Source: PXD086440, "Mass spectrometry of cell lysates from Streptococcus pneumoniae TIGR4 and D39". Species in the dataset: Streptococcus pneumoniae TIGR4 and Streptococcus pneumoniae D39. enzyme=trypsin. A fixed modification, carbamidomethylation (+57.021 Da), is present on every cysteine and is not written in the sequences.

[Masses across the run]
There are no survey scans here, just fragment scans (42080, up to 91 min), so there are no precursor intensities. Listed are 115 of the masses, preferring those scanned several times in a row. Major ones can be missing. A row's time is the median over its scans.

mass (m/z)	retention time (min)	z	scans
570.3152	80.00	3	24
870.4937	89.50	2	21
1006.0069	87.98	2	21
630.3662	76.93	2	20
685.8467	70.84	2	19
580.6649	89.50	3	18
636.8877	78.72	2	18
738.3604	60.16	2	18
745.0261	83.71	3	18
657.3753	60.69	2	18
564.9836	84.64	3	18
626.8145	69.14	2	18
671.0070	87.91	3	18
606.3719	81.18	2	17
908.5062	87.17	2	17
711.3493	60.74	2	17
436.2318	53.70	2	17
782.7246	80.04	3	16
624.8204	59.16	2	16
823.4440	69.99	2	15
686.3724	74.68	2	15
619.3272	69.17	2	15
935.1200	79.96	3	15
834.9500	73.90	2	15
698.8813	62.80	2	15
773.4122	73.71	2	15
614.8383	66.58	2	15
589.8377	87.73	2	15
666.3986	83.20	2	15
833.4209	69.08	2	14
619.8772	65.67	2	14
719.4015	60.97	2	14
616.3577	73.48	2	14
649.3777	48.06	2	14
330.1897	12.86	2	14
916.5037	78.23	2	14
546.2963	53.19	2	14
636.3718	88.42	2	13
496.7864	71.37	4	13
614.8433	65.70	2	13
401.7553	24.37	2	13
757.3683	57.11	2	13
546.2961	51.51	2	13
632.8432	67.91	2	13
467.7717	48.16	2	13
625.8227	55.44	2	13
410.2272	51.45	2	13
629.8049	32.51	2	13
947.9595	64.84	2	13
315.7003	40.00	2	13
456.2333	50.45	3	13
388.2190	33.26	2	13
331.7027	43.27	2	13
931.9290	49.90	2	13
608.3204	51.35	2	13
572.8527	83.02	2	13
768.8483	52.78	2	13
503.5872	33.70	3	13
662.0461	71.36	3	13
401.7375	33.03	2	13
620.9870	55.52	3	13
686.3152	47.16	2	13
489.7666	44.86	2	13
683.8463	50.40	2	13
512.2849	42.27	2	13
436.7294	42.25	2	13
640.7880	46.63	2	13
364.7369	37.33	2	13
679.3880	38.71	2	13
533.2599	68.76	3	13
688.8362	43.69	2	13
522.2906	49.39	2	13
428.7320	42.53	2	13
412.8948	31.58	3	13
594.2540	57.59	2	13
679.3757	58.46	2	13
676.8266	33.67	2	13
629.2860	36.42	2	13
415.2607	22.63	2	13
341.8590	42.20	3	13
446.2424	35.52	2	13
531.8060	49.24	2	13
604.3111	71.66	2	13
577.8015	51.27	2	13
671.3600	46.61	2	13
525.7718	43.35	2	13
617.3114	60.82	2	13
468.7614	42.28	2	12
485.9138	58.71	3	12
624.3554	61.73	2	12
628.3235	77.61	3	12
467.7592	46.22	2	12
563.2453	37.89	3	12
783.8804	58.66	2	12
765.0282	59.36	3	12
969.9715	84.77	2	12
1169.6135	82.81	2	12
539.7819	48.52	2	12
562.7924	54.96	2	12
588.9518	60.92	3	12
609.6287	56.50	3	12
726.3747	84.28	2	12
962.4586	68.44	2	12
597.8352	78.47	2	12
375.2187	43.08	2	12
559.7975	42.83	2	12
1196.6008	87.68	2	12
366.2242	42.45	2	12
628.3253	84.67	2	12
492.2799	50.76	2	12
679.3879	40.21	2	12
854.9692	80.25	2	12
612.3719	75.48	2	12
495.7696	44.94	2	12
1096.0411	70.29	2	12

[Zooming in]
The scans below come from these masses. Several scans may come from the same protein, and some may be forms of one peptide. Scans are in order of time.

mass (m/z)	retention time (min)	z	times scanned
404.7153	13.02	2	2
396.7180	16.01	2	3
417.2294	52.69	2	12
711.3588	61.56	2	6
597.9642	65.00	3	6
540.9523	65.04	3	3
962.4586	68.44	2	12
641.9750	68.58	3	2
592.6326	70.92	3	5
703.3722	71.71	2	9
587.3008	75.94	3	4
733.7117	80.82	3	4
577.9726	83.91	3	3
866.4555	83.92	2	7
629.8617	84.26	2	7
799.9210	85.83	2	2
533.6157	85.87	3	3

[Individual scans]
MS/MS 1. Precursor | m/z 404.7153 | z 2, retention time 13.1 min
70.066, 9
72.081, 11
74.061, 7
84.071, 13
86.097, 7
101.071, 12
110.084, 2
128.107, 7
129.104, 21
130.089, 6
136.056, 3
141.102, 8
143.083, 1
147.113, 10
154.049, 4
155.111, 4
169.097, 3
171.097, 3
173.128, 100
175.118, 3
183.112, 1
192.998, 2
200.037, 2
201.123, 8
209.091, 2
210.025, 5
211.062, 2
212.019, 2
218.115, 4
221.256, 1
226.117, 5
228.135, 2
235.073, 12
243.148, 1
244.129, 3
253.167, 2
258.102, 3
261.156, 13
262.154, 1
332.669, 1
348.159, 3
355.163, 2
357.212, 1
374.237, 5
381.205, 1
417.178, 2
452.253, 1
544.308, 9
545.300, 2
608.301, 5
Fragment matches: 147.113 y1+ +K | 261.156 y2+ +N | 374.237 y3+ +I | 608.301 y5+ +SM(+15.99) | 201.123 b2+ +TV | 129.104 y1-H2O+ | 130.089 y1-NH3+ | 244.129 y2-NH3+ | 357.212 y3-NH3+ | 544.308 y5-CH4SO+ | 183.112 b2-H2O+ | 417.178 b4-H2O+ | 74.061 a1+ | 173.128 a2+ | 228.135 int IN | 235.073 int SM(+15.99) | 348.159 int SM(+15.99)I | 72.081 immonium V | 86.097 immonium L/I
Top hit: TVSM(+15.99)INK, almost certain, 98%
Protein: Methionine--tRNA ligase (metG, P67580)

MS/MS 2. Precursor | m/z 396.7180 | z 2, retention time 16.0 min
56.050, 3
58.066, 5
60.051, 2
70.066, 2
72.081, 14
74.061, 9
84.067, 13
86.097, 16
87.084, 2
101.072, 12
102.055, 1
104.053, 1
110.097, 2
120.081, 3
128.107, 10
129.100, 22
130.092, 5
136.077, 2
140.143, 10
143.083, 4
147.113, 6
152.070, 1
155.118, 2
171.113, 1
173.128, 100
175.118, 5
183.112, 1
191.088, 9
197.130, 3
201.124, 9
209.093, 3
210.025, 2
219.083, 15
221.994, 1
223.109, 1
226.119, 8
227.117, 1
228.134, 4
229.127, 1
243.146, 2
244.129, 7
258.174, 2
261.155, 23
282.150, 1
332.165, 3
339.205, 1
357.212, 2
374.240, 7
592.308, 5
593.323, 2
Compared with scan 1, the neutral mass is about 15.99 Da lighter. The peaks in common include that scan's b2+, y1+, y2+ and y3+. Shifted by that mass: scan 1's y5+ to 592.308.
Fragment matches: 147.113 y1+ +K | 261.155 y2+ +N | 374.240 y3+ +I | 592.308 y5+ +SM | 201.124 b2+ +TV | 243.146 y2-H2O+ | 244.129 y2-NH3+ | 357.212 y3-NH3+ | 183.112 b2-H2O+ | 74.061 a1+ | 173.128 a2+ | 228.134 int IN | 332.165 int SMI | 72.081 immonium V | 86.097 immonium L/I | 104.053 immonium M
Top hit: TVSMINK, highly likely, 95%
Protein: Methionine--tRNA ligase (metG, P67580)

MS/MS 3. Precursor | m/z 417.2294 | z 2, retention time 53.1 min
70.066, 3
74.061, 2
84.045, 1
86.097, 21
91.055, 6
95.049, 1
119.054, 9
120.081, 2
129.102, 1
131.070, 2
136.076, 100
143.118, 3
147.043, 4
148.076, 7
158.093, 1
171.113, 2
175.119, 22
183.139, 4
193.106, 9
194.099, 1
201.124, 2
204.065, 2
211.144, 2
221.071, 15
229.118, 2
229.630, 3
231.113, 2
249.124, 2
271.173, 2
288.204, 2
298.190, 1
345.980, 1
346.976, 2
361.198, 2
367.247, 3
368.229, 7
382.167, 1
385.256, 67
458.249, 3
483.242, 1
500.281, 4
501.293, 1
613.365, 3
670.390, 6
Fragment matches: 175.119 y1+ +R | 288.204 y2+ +L | 385.256 y3+ +P | 500.281 y4+ +D | 613.365 y5+ +L | 670.390 y6+ +G | 158.093 y1-NH3+ | 271.173 y2-NH3+ | 367.247 y3-H2O+ | 368.229 y3-NH3+ | 143.118 int GL-CO | 171.113 int GL | 201.124 int LD-CO | 211.144 int PL | 229.118 int LD | 70.066 immonium P | 86.097 immonium L/I | 136.076 immonium Y
Top hit: YGLDPLR, almost certain, 99%
Protein: Methionine--tRNA ligase (metG, P67580)

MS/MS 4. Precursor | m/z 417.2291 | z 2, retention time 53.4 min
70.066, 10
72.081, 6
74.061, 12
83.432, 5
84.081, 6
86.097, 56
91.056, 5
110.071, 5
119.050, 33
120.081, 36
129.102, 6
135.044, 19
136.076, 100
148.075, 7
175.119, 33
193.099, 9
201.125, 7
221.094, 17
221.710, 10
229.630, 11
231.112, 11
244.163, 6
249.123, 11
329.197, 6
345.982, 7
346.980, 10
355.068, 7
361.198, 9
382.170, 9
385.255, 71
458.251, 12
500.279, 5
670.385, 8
The same precursor as scan 3 and at about the same time. The peaks in common include scan 3's y1+, y3+, y4+ and y6+.
Fragment matches: 175.119 y1+ +R | 385.255 y3+ +PL | 500.279 y4+ +D | 670.385 y6+ +GL | 221.094 b2+ +YG | 193.099 a2+ | 70.066 immonium P | 86.097 immonium L/I | 136.076 immonium Y
Top hit: YGLDPLR, almost certain, 99%
Protein: Methionine--tRNA ligase (metG, P67580)

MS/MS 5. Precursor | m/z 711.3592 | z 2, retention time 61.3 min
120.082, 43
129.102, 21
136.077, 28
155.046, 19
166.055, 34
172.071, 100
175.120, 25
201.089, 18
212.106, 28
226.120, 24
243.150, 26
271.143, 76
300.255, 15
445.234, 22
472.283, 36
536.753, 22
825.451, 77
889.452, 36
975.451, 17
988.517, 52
Fragment matches: 175.120 y1+ +R | 889.452 y7+ | 445.234 y7++ | 172.071 b2+ +GN | 271.143 b3+ +V | 825.451 y7-CH4SO+ | 988.517 y8-CH4SO+ | 155.046 b2-NH3+ | 243.150 a3+ | 136.077 immonium Y
Top hit: GNVVYPEM(+15.99)LVER, highly likely, 85%
Protein: Methionine--tRNA ligase (metG, P67580)

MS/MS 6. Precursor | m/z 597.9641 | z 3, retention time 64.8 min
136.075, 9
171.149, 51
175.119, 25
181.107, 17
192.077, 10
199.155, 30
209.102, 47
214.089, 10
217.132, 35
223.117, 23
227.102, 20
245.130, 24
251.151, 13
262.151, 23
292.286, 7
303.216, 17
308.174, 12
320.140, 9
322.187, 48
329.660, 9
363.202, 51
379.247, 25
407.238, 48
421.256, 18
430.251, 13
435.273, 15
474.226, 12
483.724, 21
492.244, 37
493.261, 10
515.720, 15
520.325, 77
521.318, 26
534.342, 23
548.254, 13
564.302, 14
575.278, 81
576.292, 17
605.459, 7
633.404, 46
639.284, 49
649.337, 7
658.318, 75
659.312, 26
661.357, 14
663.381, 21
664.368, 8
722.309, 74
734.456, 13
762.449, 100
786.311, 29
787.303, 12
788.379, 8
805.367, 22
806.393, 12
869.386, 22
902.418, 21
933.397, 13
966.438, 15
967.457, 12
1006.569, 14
Fragment matches: 175.119 y1+ +R | 262.151 y2+ +S | 363.202 y3+ +T | 492.244 y4+ +E | 639.284 y5+ +M(+15.99) | 320.140 y5++ | 786.311 y6+ +M(+15.99) | 933.397 y7+ +F | 515.720 y8++ +P | 407.238 b4+ | 520.325 b5+ +L | 633.404 b6+ +I | 762.449 b7+ +E | 430.251 b8++ +P | 1006.569 b9+ +F | 474.226 y4-H2O+ | 575.278 y5-CH4SO+ | 722.309 y6-CH4SO+ | 869.386 y7-CH4SO+ | 966.438 y8-CH4SO+ | 483.724 y8-CH4SO++ | 788.379 y13-H2O++ | 421.256 b8-H2O++ | 171.149 a2+ | 379.247 a4+ | 734.456 a7+ | 181.107 int AH-CO | 209.102 int AH | 217.132 int PF-CO | 227.102 int EP | 245.130 int PF | 251.151 int HL | 308.174 int VAH | 322.187 int AHL | 435.273 int AHLI
Top hit: VVAHLIEPFM(+15.99)M(+15.99)ETSR, almost certain, 99%
Protein: Methionine--tRNA ligase (metG, P67580)

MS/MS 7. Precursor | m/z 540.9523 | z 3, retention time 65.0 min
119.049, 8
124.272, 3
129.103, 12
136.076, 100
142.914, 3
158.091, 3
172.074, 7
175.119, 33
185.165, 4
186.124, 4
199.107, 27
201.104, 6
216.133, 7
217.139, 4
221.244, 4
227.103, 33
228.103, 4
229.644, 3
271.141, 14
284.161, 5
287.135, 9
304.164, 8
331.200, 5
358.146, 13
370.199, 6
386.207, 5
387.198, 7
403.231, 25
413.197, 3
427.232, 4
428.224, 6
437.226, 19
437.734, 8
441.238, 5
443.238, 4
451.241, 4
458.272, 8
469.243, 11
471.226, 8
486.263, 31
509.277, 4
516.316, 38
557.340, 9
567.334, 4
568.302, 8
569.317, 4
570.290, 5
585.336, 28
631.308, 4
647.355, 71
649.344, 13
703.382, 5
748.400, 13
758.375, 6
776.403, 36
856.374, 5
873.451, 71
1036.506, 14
Fragment matches: 175.119 y1+ +R | 304.164 y2+ +E | 403.231 y3+ +V | 516.316 y4+ +L | 647.355 y5+ +M | 776.403 y6+ +E | 873.451 y7+ +P | 437.226 y7++ | 1036.506 y8+ +Y | 568.302 y9++ +V | 216.133 b2+ +SK | 387.198 b4+ +GN | 486.263 b5+ +V | 585.336 b6+ +V | 748.400 b7+ +Y | 158.091 y1-NH3+ | 287.135 y2-NH3+ | 386.207 y3-NH3+ | 428.224 y7-H2O++ | 199.107 b2-NH3+ | 469.243 b5-NH3+ | 458.272 a5+ | 557.340 a6+ | 172.074 int GN | 186.124 int KG | 227.103 int PE | 271.141 int GNV | 358.146 int PEM | 471.226 int PEML | 136.076 immonium Y
Top hit: SKGNVVYPEMLVER, almost certain, 99%
Protein: Methionine--tRNA ligase (metG, P67580)

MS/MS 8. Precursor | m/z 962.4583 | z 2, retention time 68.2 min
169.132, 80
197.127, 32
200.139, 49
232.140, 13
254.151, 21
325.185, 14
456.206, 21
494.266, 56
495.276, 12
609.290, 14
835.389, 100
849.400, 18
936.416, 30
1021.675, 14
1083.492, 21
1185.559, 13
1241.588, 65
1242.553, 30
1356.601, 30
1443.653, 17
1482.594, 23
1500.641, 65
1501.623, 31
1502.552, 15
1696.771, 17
Fragment matches: 232.140 y2+ +GR | 494.266 y4+ +YV | 609.290 y5+ +D | 835.389 y7+ +PE | 1083.492 y9+ +FT | 1241.588 y11+ +GT | 1356.601 y12+ +D | 1443.653 y13+ +S | 1500.641 y14+ +G | 1696.771 y16+ +PV | 325.185 b3+ +NLP | 200.139 a2+ | 169.132 int PV-CO | 197.127 int PV | 456.206 int PVGSD
Top hit: NLPVGSDGTFTPEDYVGR, almost certain, 99%
Protein: Methionine--tRNA ligase (metG, P67580)

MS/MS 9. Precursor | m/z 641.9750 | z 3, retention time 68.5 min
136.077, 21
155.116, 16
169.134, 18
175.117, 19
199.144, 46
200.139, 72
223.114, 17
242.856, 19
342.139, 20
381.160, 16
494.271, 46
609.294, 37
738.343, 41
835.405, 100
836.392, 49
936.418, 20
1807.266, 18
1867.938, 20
Same neutral mass as scan 8, at another charge and at about the same time. The peaks in common include scan 8's y4+, y5+ and y7+.
Fragment matches: 175.117 y1+ +R | 494.271 y4+ +YVG | 609.294 y5+ +D | 738.343 y6+ +E | 835.405 y7+ +P | 200.139 a2+ | 136.077 immonium Y
Top hit: NLPVGSDGTFTPEDYVGR, highly likely, 90%
Protein: Methionine--tRNA ligase (metG, P67580)

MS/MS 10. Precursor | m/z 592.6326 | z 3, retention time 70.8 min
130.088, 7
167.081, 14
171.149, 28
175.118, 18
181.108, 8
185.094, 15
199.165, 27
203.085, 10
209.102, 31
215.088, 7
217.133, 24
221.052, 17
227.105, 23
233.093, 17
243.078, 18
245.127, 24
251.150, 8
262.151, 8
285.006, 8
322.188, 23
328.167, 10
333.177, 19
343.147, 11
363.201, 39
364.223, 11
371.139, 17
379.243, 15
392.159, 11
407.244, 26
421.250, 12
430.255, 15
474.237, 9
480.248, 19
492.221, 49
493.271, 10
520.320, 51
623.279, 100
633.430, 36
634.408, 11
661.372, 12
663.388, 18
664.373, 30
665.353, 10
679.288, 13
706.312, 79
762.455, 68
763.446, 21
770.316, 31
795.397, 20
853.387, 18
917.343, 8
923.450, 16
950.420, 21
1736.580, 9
Relative to scan 6, the neutral mass is about 15.99 Da lighter. The peaks in common include scan 6's b4+, b5+, b7+, b8++, y1+, y2+ and y3+. Shifted by that mass: that scan's y5+ to 623.279, y6+ to 770.316.
Fragment matches: 175.118 y1+ +R | 262.151 y2+ +S | 363.201 y3+ +T | 623.279 y5+ +ME | 770.316 y6+ +M(+15.99) | 407.244 b4+ | 520.320 b5+ +L | 762.455 b7+ +IE | 430.255 b8++ +P | 245.127 y2-NH3+ | 474.237 y4-H2O+ | 853.387 y7-CH4SO+ | 421.250 b8-H2O++ | 171.149 a2+ | 379.243 a4+ | 322.188 int AHL
Top hit: VVAHLIEPFM(+15.99)METSR, almost certain, 98%
Protein: Methionine--tRNA ligase (metG, P67580)

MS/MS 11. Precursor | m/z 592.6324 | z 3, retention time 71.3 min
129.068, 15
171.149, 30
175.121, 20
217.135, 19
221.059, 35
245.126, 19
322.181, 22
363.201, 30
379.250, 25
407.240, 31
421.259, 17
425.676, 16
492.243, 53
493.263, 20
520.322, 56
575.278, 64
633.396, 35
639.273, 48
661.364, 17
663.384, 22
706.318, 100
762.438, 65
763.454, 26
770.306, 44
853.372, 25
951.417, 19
The same precursor as scan 10 and at about the same time. A modification may sit on another residue here, which would move the fragments between the two sites. The peaks in common include that scan's b4+, b5+, b7+, y1+, y3+ and y6+.
Fragment matches: 175.121 y1+ +R | 363.201 y3+ +TS | 492.243 y4+ +E | 639.273 y5+ +M(+15.99) | 770.306 y6+ +M | 407.240 b4+ | 520.322 b5+ +L | 633.396 b6+ +I | 762.438 b7+ +E | 245.126 y2-NH3+ | 575.278 y5-CH4SO+ | 706.318 y6-CH4SO+ | 171.149 a2+
Top hit: VVAHLIEPFMM(+15.99)ETSR, almost certain, 98%
Protein: Methionine--tRNA ligase (metG, P67580)

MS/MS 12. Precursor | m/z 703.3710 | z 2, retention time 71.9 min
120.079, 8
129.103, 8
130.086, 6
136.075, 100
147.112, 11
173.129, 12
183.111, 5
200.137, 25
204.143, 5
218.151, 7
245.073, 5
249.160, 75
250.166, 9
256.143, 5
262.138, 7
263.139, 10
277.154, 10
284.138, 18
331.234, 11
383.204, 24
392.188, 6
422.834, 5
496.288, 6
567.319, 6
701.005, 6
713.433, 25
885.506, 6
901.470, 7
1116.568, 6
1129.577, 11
Fragment matches: 147.112 y1+ +K | 218.151 y2+ +A | 331.234 y3+ +L | 713.433 y6+ +PWV | 885.506 y8+ +TA | 1129.577 y10+ +DE | 277.154 b2+ +YI | 392.188 b3+ +D | 129.103 y1-H2O+ | 130.086 y1-NH3+ | 200.137 y2-H2O+ | 249.160 a2+ | 256.143 int PW-CO | 284.138 int PW | 383.204 int PWV | 496.288 int PWVL | 136.075 immonium Y
Top hit: YIDETAPWVLAK, almost certain, 99%
Protein: Methionine--tRNA ligase (metG, P67580)

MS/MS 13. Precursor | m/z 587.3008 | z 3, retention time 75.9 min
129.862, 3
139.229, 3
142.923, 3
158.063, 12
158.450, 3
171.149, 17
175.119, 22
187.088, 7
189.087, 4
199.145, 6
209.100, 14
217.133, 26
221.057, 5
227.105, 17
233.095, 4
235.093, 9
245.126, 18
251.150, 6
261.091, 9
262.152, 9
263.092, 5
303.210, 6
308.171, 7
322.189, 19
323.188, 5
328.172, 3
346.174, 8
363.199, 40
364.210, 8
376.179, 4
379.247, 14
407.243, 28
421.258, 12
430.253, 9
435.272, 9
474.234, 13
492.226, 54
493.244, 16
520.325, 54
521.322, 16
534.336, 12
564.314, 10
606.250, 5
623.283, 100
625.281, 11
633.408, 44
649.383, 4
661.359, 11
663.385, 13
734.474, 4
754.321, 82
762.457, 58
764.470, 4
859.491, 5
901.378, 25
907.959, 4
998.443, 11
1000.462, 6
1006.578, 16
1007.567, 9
Relative to scan 11, the neutral mass is about 15.99 Da lighter. Recurring here: scan 11's b4+, b5+, b6+, y1+ and y3+. Shifted by that mass: that scan's y5+ to 623.283, y6+ to 754.321.
Fragment matches: 175.119 y1+ +R | 262.152 y2+ +S | 363.199 y3+ +T | 623.283 y5+ +ME | 754.321 y6+ +M | 901.378 y7+ +F | 998.443 y8+ +P | 199.145 b2+ +VV | 407.243 b4+ +AH | 520.325 b5+ +L | 633.408 b6+ +I | 762.457 b7+ +E | 859.491 b8+ +P | 430.253 b8++ | 1006.578 b9+ +F | 245.126 y2-NH3+ | 346.174 y3-NH3+ | 474.234 y4-H2O+ | 606.250 y5-NH3+ | 421.258 b8-H2O++ | 171.149 a2+ | 379.247 a4+ | 189.087 int TS | 227.105 int EP | 233.095 int ME-CO | 251.150 int HL | 261.091 int ME | 308.171 int VAH | 322.189 int AHL | 435.272 int AHLI
Top hit: VVAHLIEPFMMETSR, almost certain, 99%
Protein: Methionine--tRNA ligase (metG, P67580)

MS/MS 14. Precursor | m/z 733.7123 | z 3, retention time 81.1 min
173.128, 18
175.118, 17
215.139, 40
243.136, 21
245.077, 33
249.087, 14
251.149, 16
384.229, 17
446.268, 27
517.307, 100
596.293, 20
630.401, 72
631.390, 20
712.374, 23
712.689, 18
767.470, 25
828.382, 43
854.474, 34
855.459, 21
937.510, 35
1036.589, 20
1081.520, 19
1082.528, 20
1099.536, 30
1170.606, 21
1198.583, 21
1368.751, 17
Fragment matches: 175.118 y1+ +R | 446.268 y4+ +ASI | 517.307 y5+ +A | 630.401 y6+ +L | 384.229 y7++ +H | 854.474 y8+ +S | 245.077 b2+ +DE | 828.382 b7+ | 1099.536 b10+ +LAS | 1198.583 b11+ +V | 1036.589 y10-CH4SO+ | 1170.606 y11-NH3+ | 1081.520 b10-H2O+ | 1082.528 b10-NH3+ | 712.374 p-CH4SO+++ | 251.149 int HL
Top hit: DEALRDQLASVM(+15.99)SHLAASIR, about even, 50% / DEALRDQLASVM(+15.99)SHLAASLR, about even, 50%
Protein: Methionine--tRNA ligase (metG, P67580)

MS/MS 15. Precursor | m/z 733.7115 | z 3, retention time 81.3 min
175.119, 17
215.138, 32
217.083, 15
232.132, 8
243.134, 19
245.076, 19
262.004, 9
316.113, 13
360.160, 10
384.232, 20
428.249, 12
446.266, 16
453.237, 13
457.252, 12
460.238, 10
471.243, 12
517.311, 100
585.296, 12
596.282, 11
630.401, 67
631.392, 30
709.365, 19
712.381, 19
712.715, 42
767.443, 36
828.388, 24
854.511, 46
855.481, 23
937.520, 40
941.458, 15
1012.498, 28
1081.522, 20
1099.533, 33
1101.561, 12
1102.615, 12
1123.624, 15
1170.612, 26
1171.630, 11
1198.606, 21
Fragment matches: 175.119 y1+ +R | 446.266 y4+ +ASI | 517.311 y5+ +A | 630.401 y6+ +L | 767.443 y7+ +H | 384.232 y7++ | 245.076 b2+ +DE | 316.113 b3+ +A | 585.296 b5+ +LR | 828.388 b7+ +DQ | 941.458 b8+ +L | 471.243 b8++ | 1012.498 b9+ +A | 1099.533 b10+ +S | 1198.606 b11+ +V | 937.520 y9-CH4SO+ | 1123.624 y11-CH4SO+ | 1170.612 y11-NH3+ | 1081.522 b10-H2O+ | 217.083 a2+ | 712.381 p-CH4SO+++ | 712.715 p-CH4SO+++ iso1
Top hit: DEALRDQLASVM(+15.99)SHLAASIR, about even, 50% / DEALRDQLASVM(+15.99)SHLAASLR, about even, 50%
Protein: Methionine--tRNA ligase (metG, P67580)

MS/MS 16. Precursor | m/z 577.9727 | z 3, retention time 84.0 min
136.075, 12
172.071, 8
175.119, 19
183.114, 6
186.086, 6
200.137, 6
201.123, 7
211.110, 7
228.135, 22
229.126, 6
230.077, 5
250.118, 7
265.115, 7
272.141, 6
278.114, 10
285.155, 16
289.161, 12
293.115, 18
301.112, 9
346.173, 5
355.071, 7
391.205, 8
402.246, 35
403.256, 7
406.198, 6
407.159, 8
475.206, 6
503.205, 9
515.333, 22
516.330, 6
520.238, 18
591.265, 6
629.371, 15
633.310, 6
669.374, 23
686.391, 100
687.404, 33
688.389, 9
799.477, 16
Fragment matches: 175.119 y1+ +R | 289.161 y2+ +N | 402.246 y3+ +L | 515.333 y4+ +L | 629.371 y5+ +N | 686.391 y6+ +G | 799.477 y7+ +L | 228.135 b2+ +IN | 391.205 b3+ +Y | 520.238 b4+ +E | 272.141 y2-NH3+ | 669.374 y6-NH3+ | 211.110 b2-NH3+ | 503.205 b4-NH3+ | 200.137 a2+ | 172.071 int GN | 186.086 int AN | 230.077 int ND | 250.118 int NY-CO | 278.114 int NY | 285.155 int LGN | 293.115 int YE | 301.112 int AND | 406.198 int YEL | 136.075 immonium Y
Top hit: INYELANDLGNLLNR, almost certain, 99%
Protein: Methionine--tRNA ligase (metG, P67580)

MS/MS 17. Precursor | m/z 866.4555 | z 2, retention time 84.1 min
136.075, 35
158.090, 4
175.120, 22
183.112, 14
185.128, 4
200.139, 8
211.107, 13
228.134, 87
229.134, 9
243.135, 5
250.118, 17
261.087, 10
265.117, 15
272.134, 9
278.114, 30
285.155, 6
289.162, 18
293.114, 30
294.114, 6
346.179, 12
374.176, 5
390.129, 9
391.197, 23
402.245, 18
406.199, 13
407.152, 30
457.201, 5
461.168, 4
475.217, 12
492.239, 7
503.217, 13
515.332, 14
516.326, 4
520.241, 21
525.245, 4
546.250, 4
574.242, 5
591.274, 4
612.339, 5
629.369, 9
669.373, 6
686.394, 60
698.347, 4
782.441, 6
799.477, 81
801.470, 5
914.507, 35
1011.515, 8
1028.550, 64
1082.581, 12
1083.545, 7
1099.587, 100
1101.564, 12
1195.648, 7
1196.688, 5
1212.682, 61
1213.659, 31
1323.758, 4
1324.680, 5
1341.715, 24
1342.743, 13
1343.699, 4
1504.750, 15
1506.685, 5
Same neutral mass as scan 16, at another charge and at about the same time. The peaks in common include scan 16's b4+, y1+, y2+, y3+, y4+, y5+, y6+ and y7+.
Fragment matches: 175.120 y1+ +R | 289.162 y2+ +N | 402.245 y3+ +L | 515.332 y4+ +L | 629.369 y5+ +N | 686.394 y6+ +G | 799.477 y7+ +L | 914.507 y8+ +D | 1028.550 y9+ +N | 1099.587 y10+ +A | 1212.682 y11+ +L | 1341.715 y12+ +E | 228.134 b2+ +IN | 391.197 b3+ +Y | 520.241 b4+ +E | 158.090 y1-NH3+ | 272.134 y2-NH3+ | 669.373 y6-NH3+ | 1011.515 y9-NH3+ | 1195.648 y11-NH3+ | 1324.680 y12-NH3+ | 211.107 b2-NH3+ | 374.176 b3-NH3+ | 503.217 b4-NH3+ | 200.139 a2+ | 185.128 int LA | 243.135 int EL | 250.118 int NY-CO | 265.117 int YE-CO | 278.114 int NY | 285.155 int LGN | 293.114 int YE | 406.199 int YEL | 136.075 immonium Y
Top hit: INYELANDLGNLLNR, almost certain, 99%
Protein: Methionine--tRNA ligase (metG, P67580)

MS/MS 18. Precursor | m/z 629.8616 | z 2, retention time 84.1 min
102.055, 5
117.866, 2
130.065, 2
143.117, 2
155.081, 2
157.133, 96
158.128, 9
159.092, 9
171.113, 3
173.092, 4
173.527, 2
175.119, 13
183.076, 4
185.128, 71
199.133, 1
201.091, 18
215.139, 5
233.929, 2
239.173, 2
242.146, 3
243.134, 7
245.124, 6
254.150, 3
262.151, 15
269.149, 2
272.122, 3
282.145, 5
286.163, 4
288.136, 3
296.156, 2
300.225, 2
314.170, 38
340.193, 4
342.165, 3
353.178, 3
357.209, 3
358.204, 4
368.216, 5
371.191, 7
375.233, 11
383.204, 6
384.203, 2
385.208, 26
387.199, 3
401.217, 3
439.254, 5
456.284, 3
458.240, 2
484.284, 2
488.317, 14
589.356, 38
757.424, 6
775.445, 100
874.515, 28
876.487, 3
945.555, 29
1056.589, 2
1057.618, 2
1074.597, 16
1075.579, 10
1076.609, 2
Fragment matches: 175.119 y1+ +R | 262.151 y2+ +S | 375.233 y3+ +I | 488.317 y4+ +L | 775.445 y6+ +WT | 874.515 y7+ +V | 945.555 y8+ +A | 1074.597 y9+ +E | 185.128 b2+ +AL | 314.170 b3+ +E | 385.208 b4+ +A | 245.124 y2-NH3+ | 358.204 y3-NH3+ | 1056.589 y9-H2O+ | 296.156 b3-H2O+ | 157.133 a2+ | 143.117 int AV-CO | 171.113 int AV | 215.139 int TL | 243.134 int LE | 288.136 int WT | 383.204 int WTL-H2O | 401.217 int WTL | 458.240 int AVWT | 102.055 immonium E | 159.092 immonium W
Top hit: ALEAVWTLISR, almost certain, 99%
Protein: Methionine--tRNA ligase (metG, P67580)

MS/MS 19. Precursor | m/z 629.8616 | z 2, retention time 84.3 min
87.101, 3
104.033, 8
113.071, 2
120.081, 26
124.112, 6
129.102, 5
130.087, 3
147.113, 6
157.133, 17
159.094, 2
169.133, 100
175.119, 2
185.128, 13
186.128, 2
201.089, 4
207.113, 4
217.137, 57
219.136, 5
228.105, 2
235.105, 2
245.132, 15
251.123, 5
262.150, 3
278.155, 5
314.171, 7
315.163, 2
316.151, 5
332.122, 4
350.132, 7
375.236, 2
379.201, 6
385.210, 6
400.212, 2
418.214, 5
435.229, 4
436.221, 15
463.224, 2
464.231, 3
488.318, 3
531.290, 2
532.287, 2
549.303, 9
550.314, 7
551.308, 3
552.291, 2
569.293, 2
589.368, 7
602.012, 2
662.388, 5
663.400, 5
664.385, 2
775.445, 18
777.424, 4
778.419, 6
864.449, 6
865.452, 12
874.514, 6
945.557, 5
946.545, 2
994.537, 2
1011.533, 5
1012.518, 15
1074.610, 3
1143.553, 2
The same precursor as scan 18 and at about the same time. Recurring here: scan 18's y1+, y2+, y3+, y4+, y6+, y7+, y8+ and y9+.
Fragment matches: 175.119 y1+ +R | 262.150 y2+ +S | 375.236 y3+ +I | 488.318 y4+ +L | 589.368 y5+ +T | 775.445 y6+ +W | 874.514 y7+ +V | 945.557 y8+ +A | 1074.610 y9+ +E | 185.128 b2+ +AL | 314.171 b3+ +E | 385.210 b4+ +A | 157.133 a2+ | 159.094 immonium W
Top hit: ALEAVWTLISR, almost certain, 99%
Protein: Methionine--tRNA ligase (metG, P67580)
Further peaks fit a co-eluting peptide: LMFSDILGTMK, 2+, precursor 628.33. Ions: 147.113 y1+ | 245.132 b2+ | 278.155 y2+ | 379.201 y3+ | 436.221 y4+ | 549.303 y5+ | 662.388 y6+ | 864.449 y8+

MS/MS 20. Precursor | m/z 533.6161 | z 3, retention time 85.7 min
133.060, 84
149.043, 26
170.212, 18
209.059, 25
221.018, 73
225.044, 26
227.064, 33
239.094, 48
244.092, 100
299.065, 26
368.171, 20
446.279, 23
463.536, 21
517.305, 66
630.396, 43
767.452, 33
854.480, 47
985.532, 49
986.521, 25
Fragment matches: 446.279 y4+ | 517.305 y5+ +A | 630.396 y6+ +L | 767.452 y7+ +H | 854.480 y8+ +S | 985.532 y9+ +M | 244.092 b2+ +DQ | 227.064 b2-NH3+
Top hit: DQLASVMSHLAASIR, about even, 50% / DQLASVMSHLAASLR, about even, 50%
Protein: Methionine--tRNA ligase (metG, P67580)

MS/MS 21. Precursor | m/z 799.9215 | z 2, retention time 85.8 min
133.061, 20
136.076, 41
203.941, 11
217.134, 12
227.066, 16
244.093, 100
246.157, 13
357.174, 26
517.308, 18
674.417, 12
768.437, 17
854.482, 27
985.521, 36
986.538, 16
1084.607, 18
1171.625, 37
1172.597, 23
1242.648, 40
Fragment matches: 517.308 y5+ | 854.482 y8+ +SHL | 985.521 y9+ +M | 1171.625 y11+ +SV | 1242.648 y12+ +A | 244.093 b2+ +DQ | 357.174 b3+ +L | 227.066 b2-NH3+
Top hit: DQLASVMSHLAASIR, about even, 50% / DQLASVMSHLAASLR, about even, 50%
Protein: Methionine--tRNA ligase (metG, P67580)

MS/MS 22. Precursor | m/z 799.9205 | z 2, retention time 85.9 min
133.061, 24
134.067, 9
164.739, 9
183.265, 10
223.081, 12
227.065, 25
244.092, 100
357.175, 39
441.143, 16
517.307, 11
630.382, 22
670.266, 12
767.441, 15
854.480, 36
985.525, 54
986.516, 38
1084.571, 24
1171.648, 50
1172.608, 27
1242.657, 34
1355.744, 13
Fragment matches: 517.307 y5+ | 630.382 y6+ +L | 767.441 y7+ +H | 854.480 y8+ +S | 985.525 y9+ +M | 1242.657 y12+ +ASV | 1355.744 y13+ +L | 244.092 b2+ +DQ | 357.175 b3+ +L | 227.065 b2-NH3+
Top hit: DQLASVMSHLAASIR, about even, 50% / DQLASVMSHLAASLR, about even, 50%
Protein: Methionine--tRNA ligase (metG, P67580)

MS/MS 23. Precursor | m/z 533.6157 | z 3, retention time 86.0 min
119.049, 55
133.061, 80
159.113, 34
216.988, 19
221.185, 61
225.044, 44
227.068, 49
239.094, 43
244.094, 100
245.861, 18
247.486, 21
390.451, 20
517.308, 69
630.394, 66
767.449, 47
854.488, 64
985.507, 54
Fragment matches: 517.308 y5+ | 630.394 y6+ +L | 767.449 y7+ +H | 854.488 y8+ +S | 985.507 y9+ +M | 244.094 b2+ +DQ | 227.068 b2-NH3+
Top hit: DQLASVMSHLAASIR, about even, 45% / DQLASVMSHLAASLR, about even, 45%
Protein: Methionine--tRNA ligase (metG, P67580)

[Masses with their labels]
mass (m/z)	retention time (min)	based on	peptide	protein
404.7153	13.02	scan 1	TVSM(+15.99)INK	metG
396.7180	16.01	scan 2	TVSMINK	metG
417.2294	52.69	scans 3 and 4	YGLDPLR	metG
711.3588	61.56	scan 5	GNVVYPEM(+15.99)LVER	metG
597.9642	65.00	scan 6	VVAHLIEPFM(+15.99)M(+15.99)ETSR	metG
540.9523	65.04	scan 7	SKGNVVYPEMLVER	metG
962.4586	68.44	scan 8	NLPVGSDGTFTPEDYVGR	metG
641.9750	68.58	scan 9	NLPVGSDGTFTPEDYVGR	metG
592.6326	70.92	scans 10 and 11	VVAHLIEPFM(+15.99)METSR	metG
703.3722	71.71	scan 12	YIDETAPWVLAK	metG
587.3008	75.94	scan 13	VVAHLIEPFMMETSR	metG
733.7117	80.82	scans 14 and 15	DEALRDQLASVM(+15.99)SHLAASIR (I or L uncertain)	metG
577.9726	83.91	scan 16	INYELANDLGNLLNR	metG
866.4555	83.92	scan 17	INYELANDLGNLLNR	metG
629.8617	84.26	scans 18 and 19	ALEAVWTLISR	metG
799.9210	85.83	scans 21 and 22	DQLASVMSHLAASIR (I or L uncertain)	metG
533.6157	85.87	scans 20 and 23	DQLASVMSHLAASIR (I or L uncertain)	metG

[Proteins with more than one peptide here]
- Scans 1, 2, 3, 4, 5, 6, 7, 8, 9, 10, 11, 12, 13, 14, 15, 16, 17, 18, 19, 20, 21, 22 and 23: 11 peptides of Methionine--tRNA ligase (metG, P67580). These scans cover residues 313-333, 339-378, 421-431 and 435-481 of its 665 residues.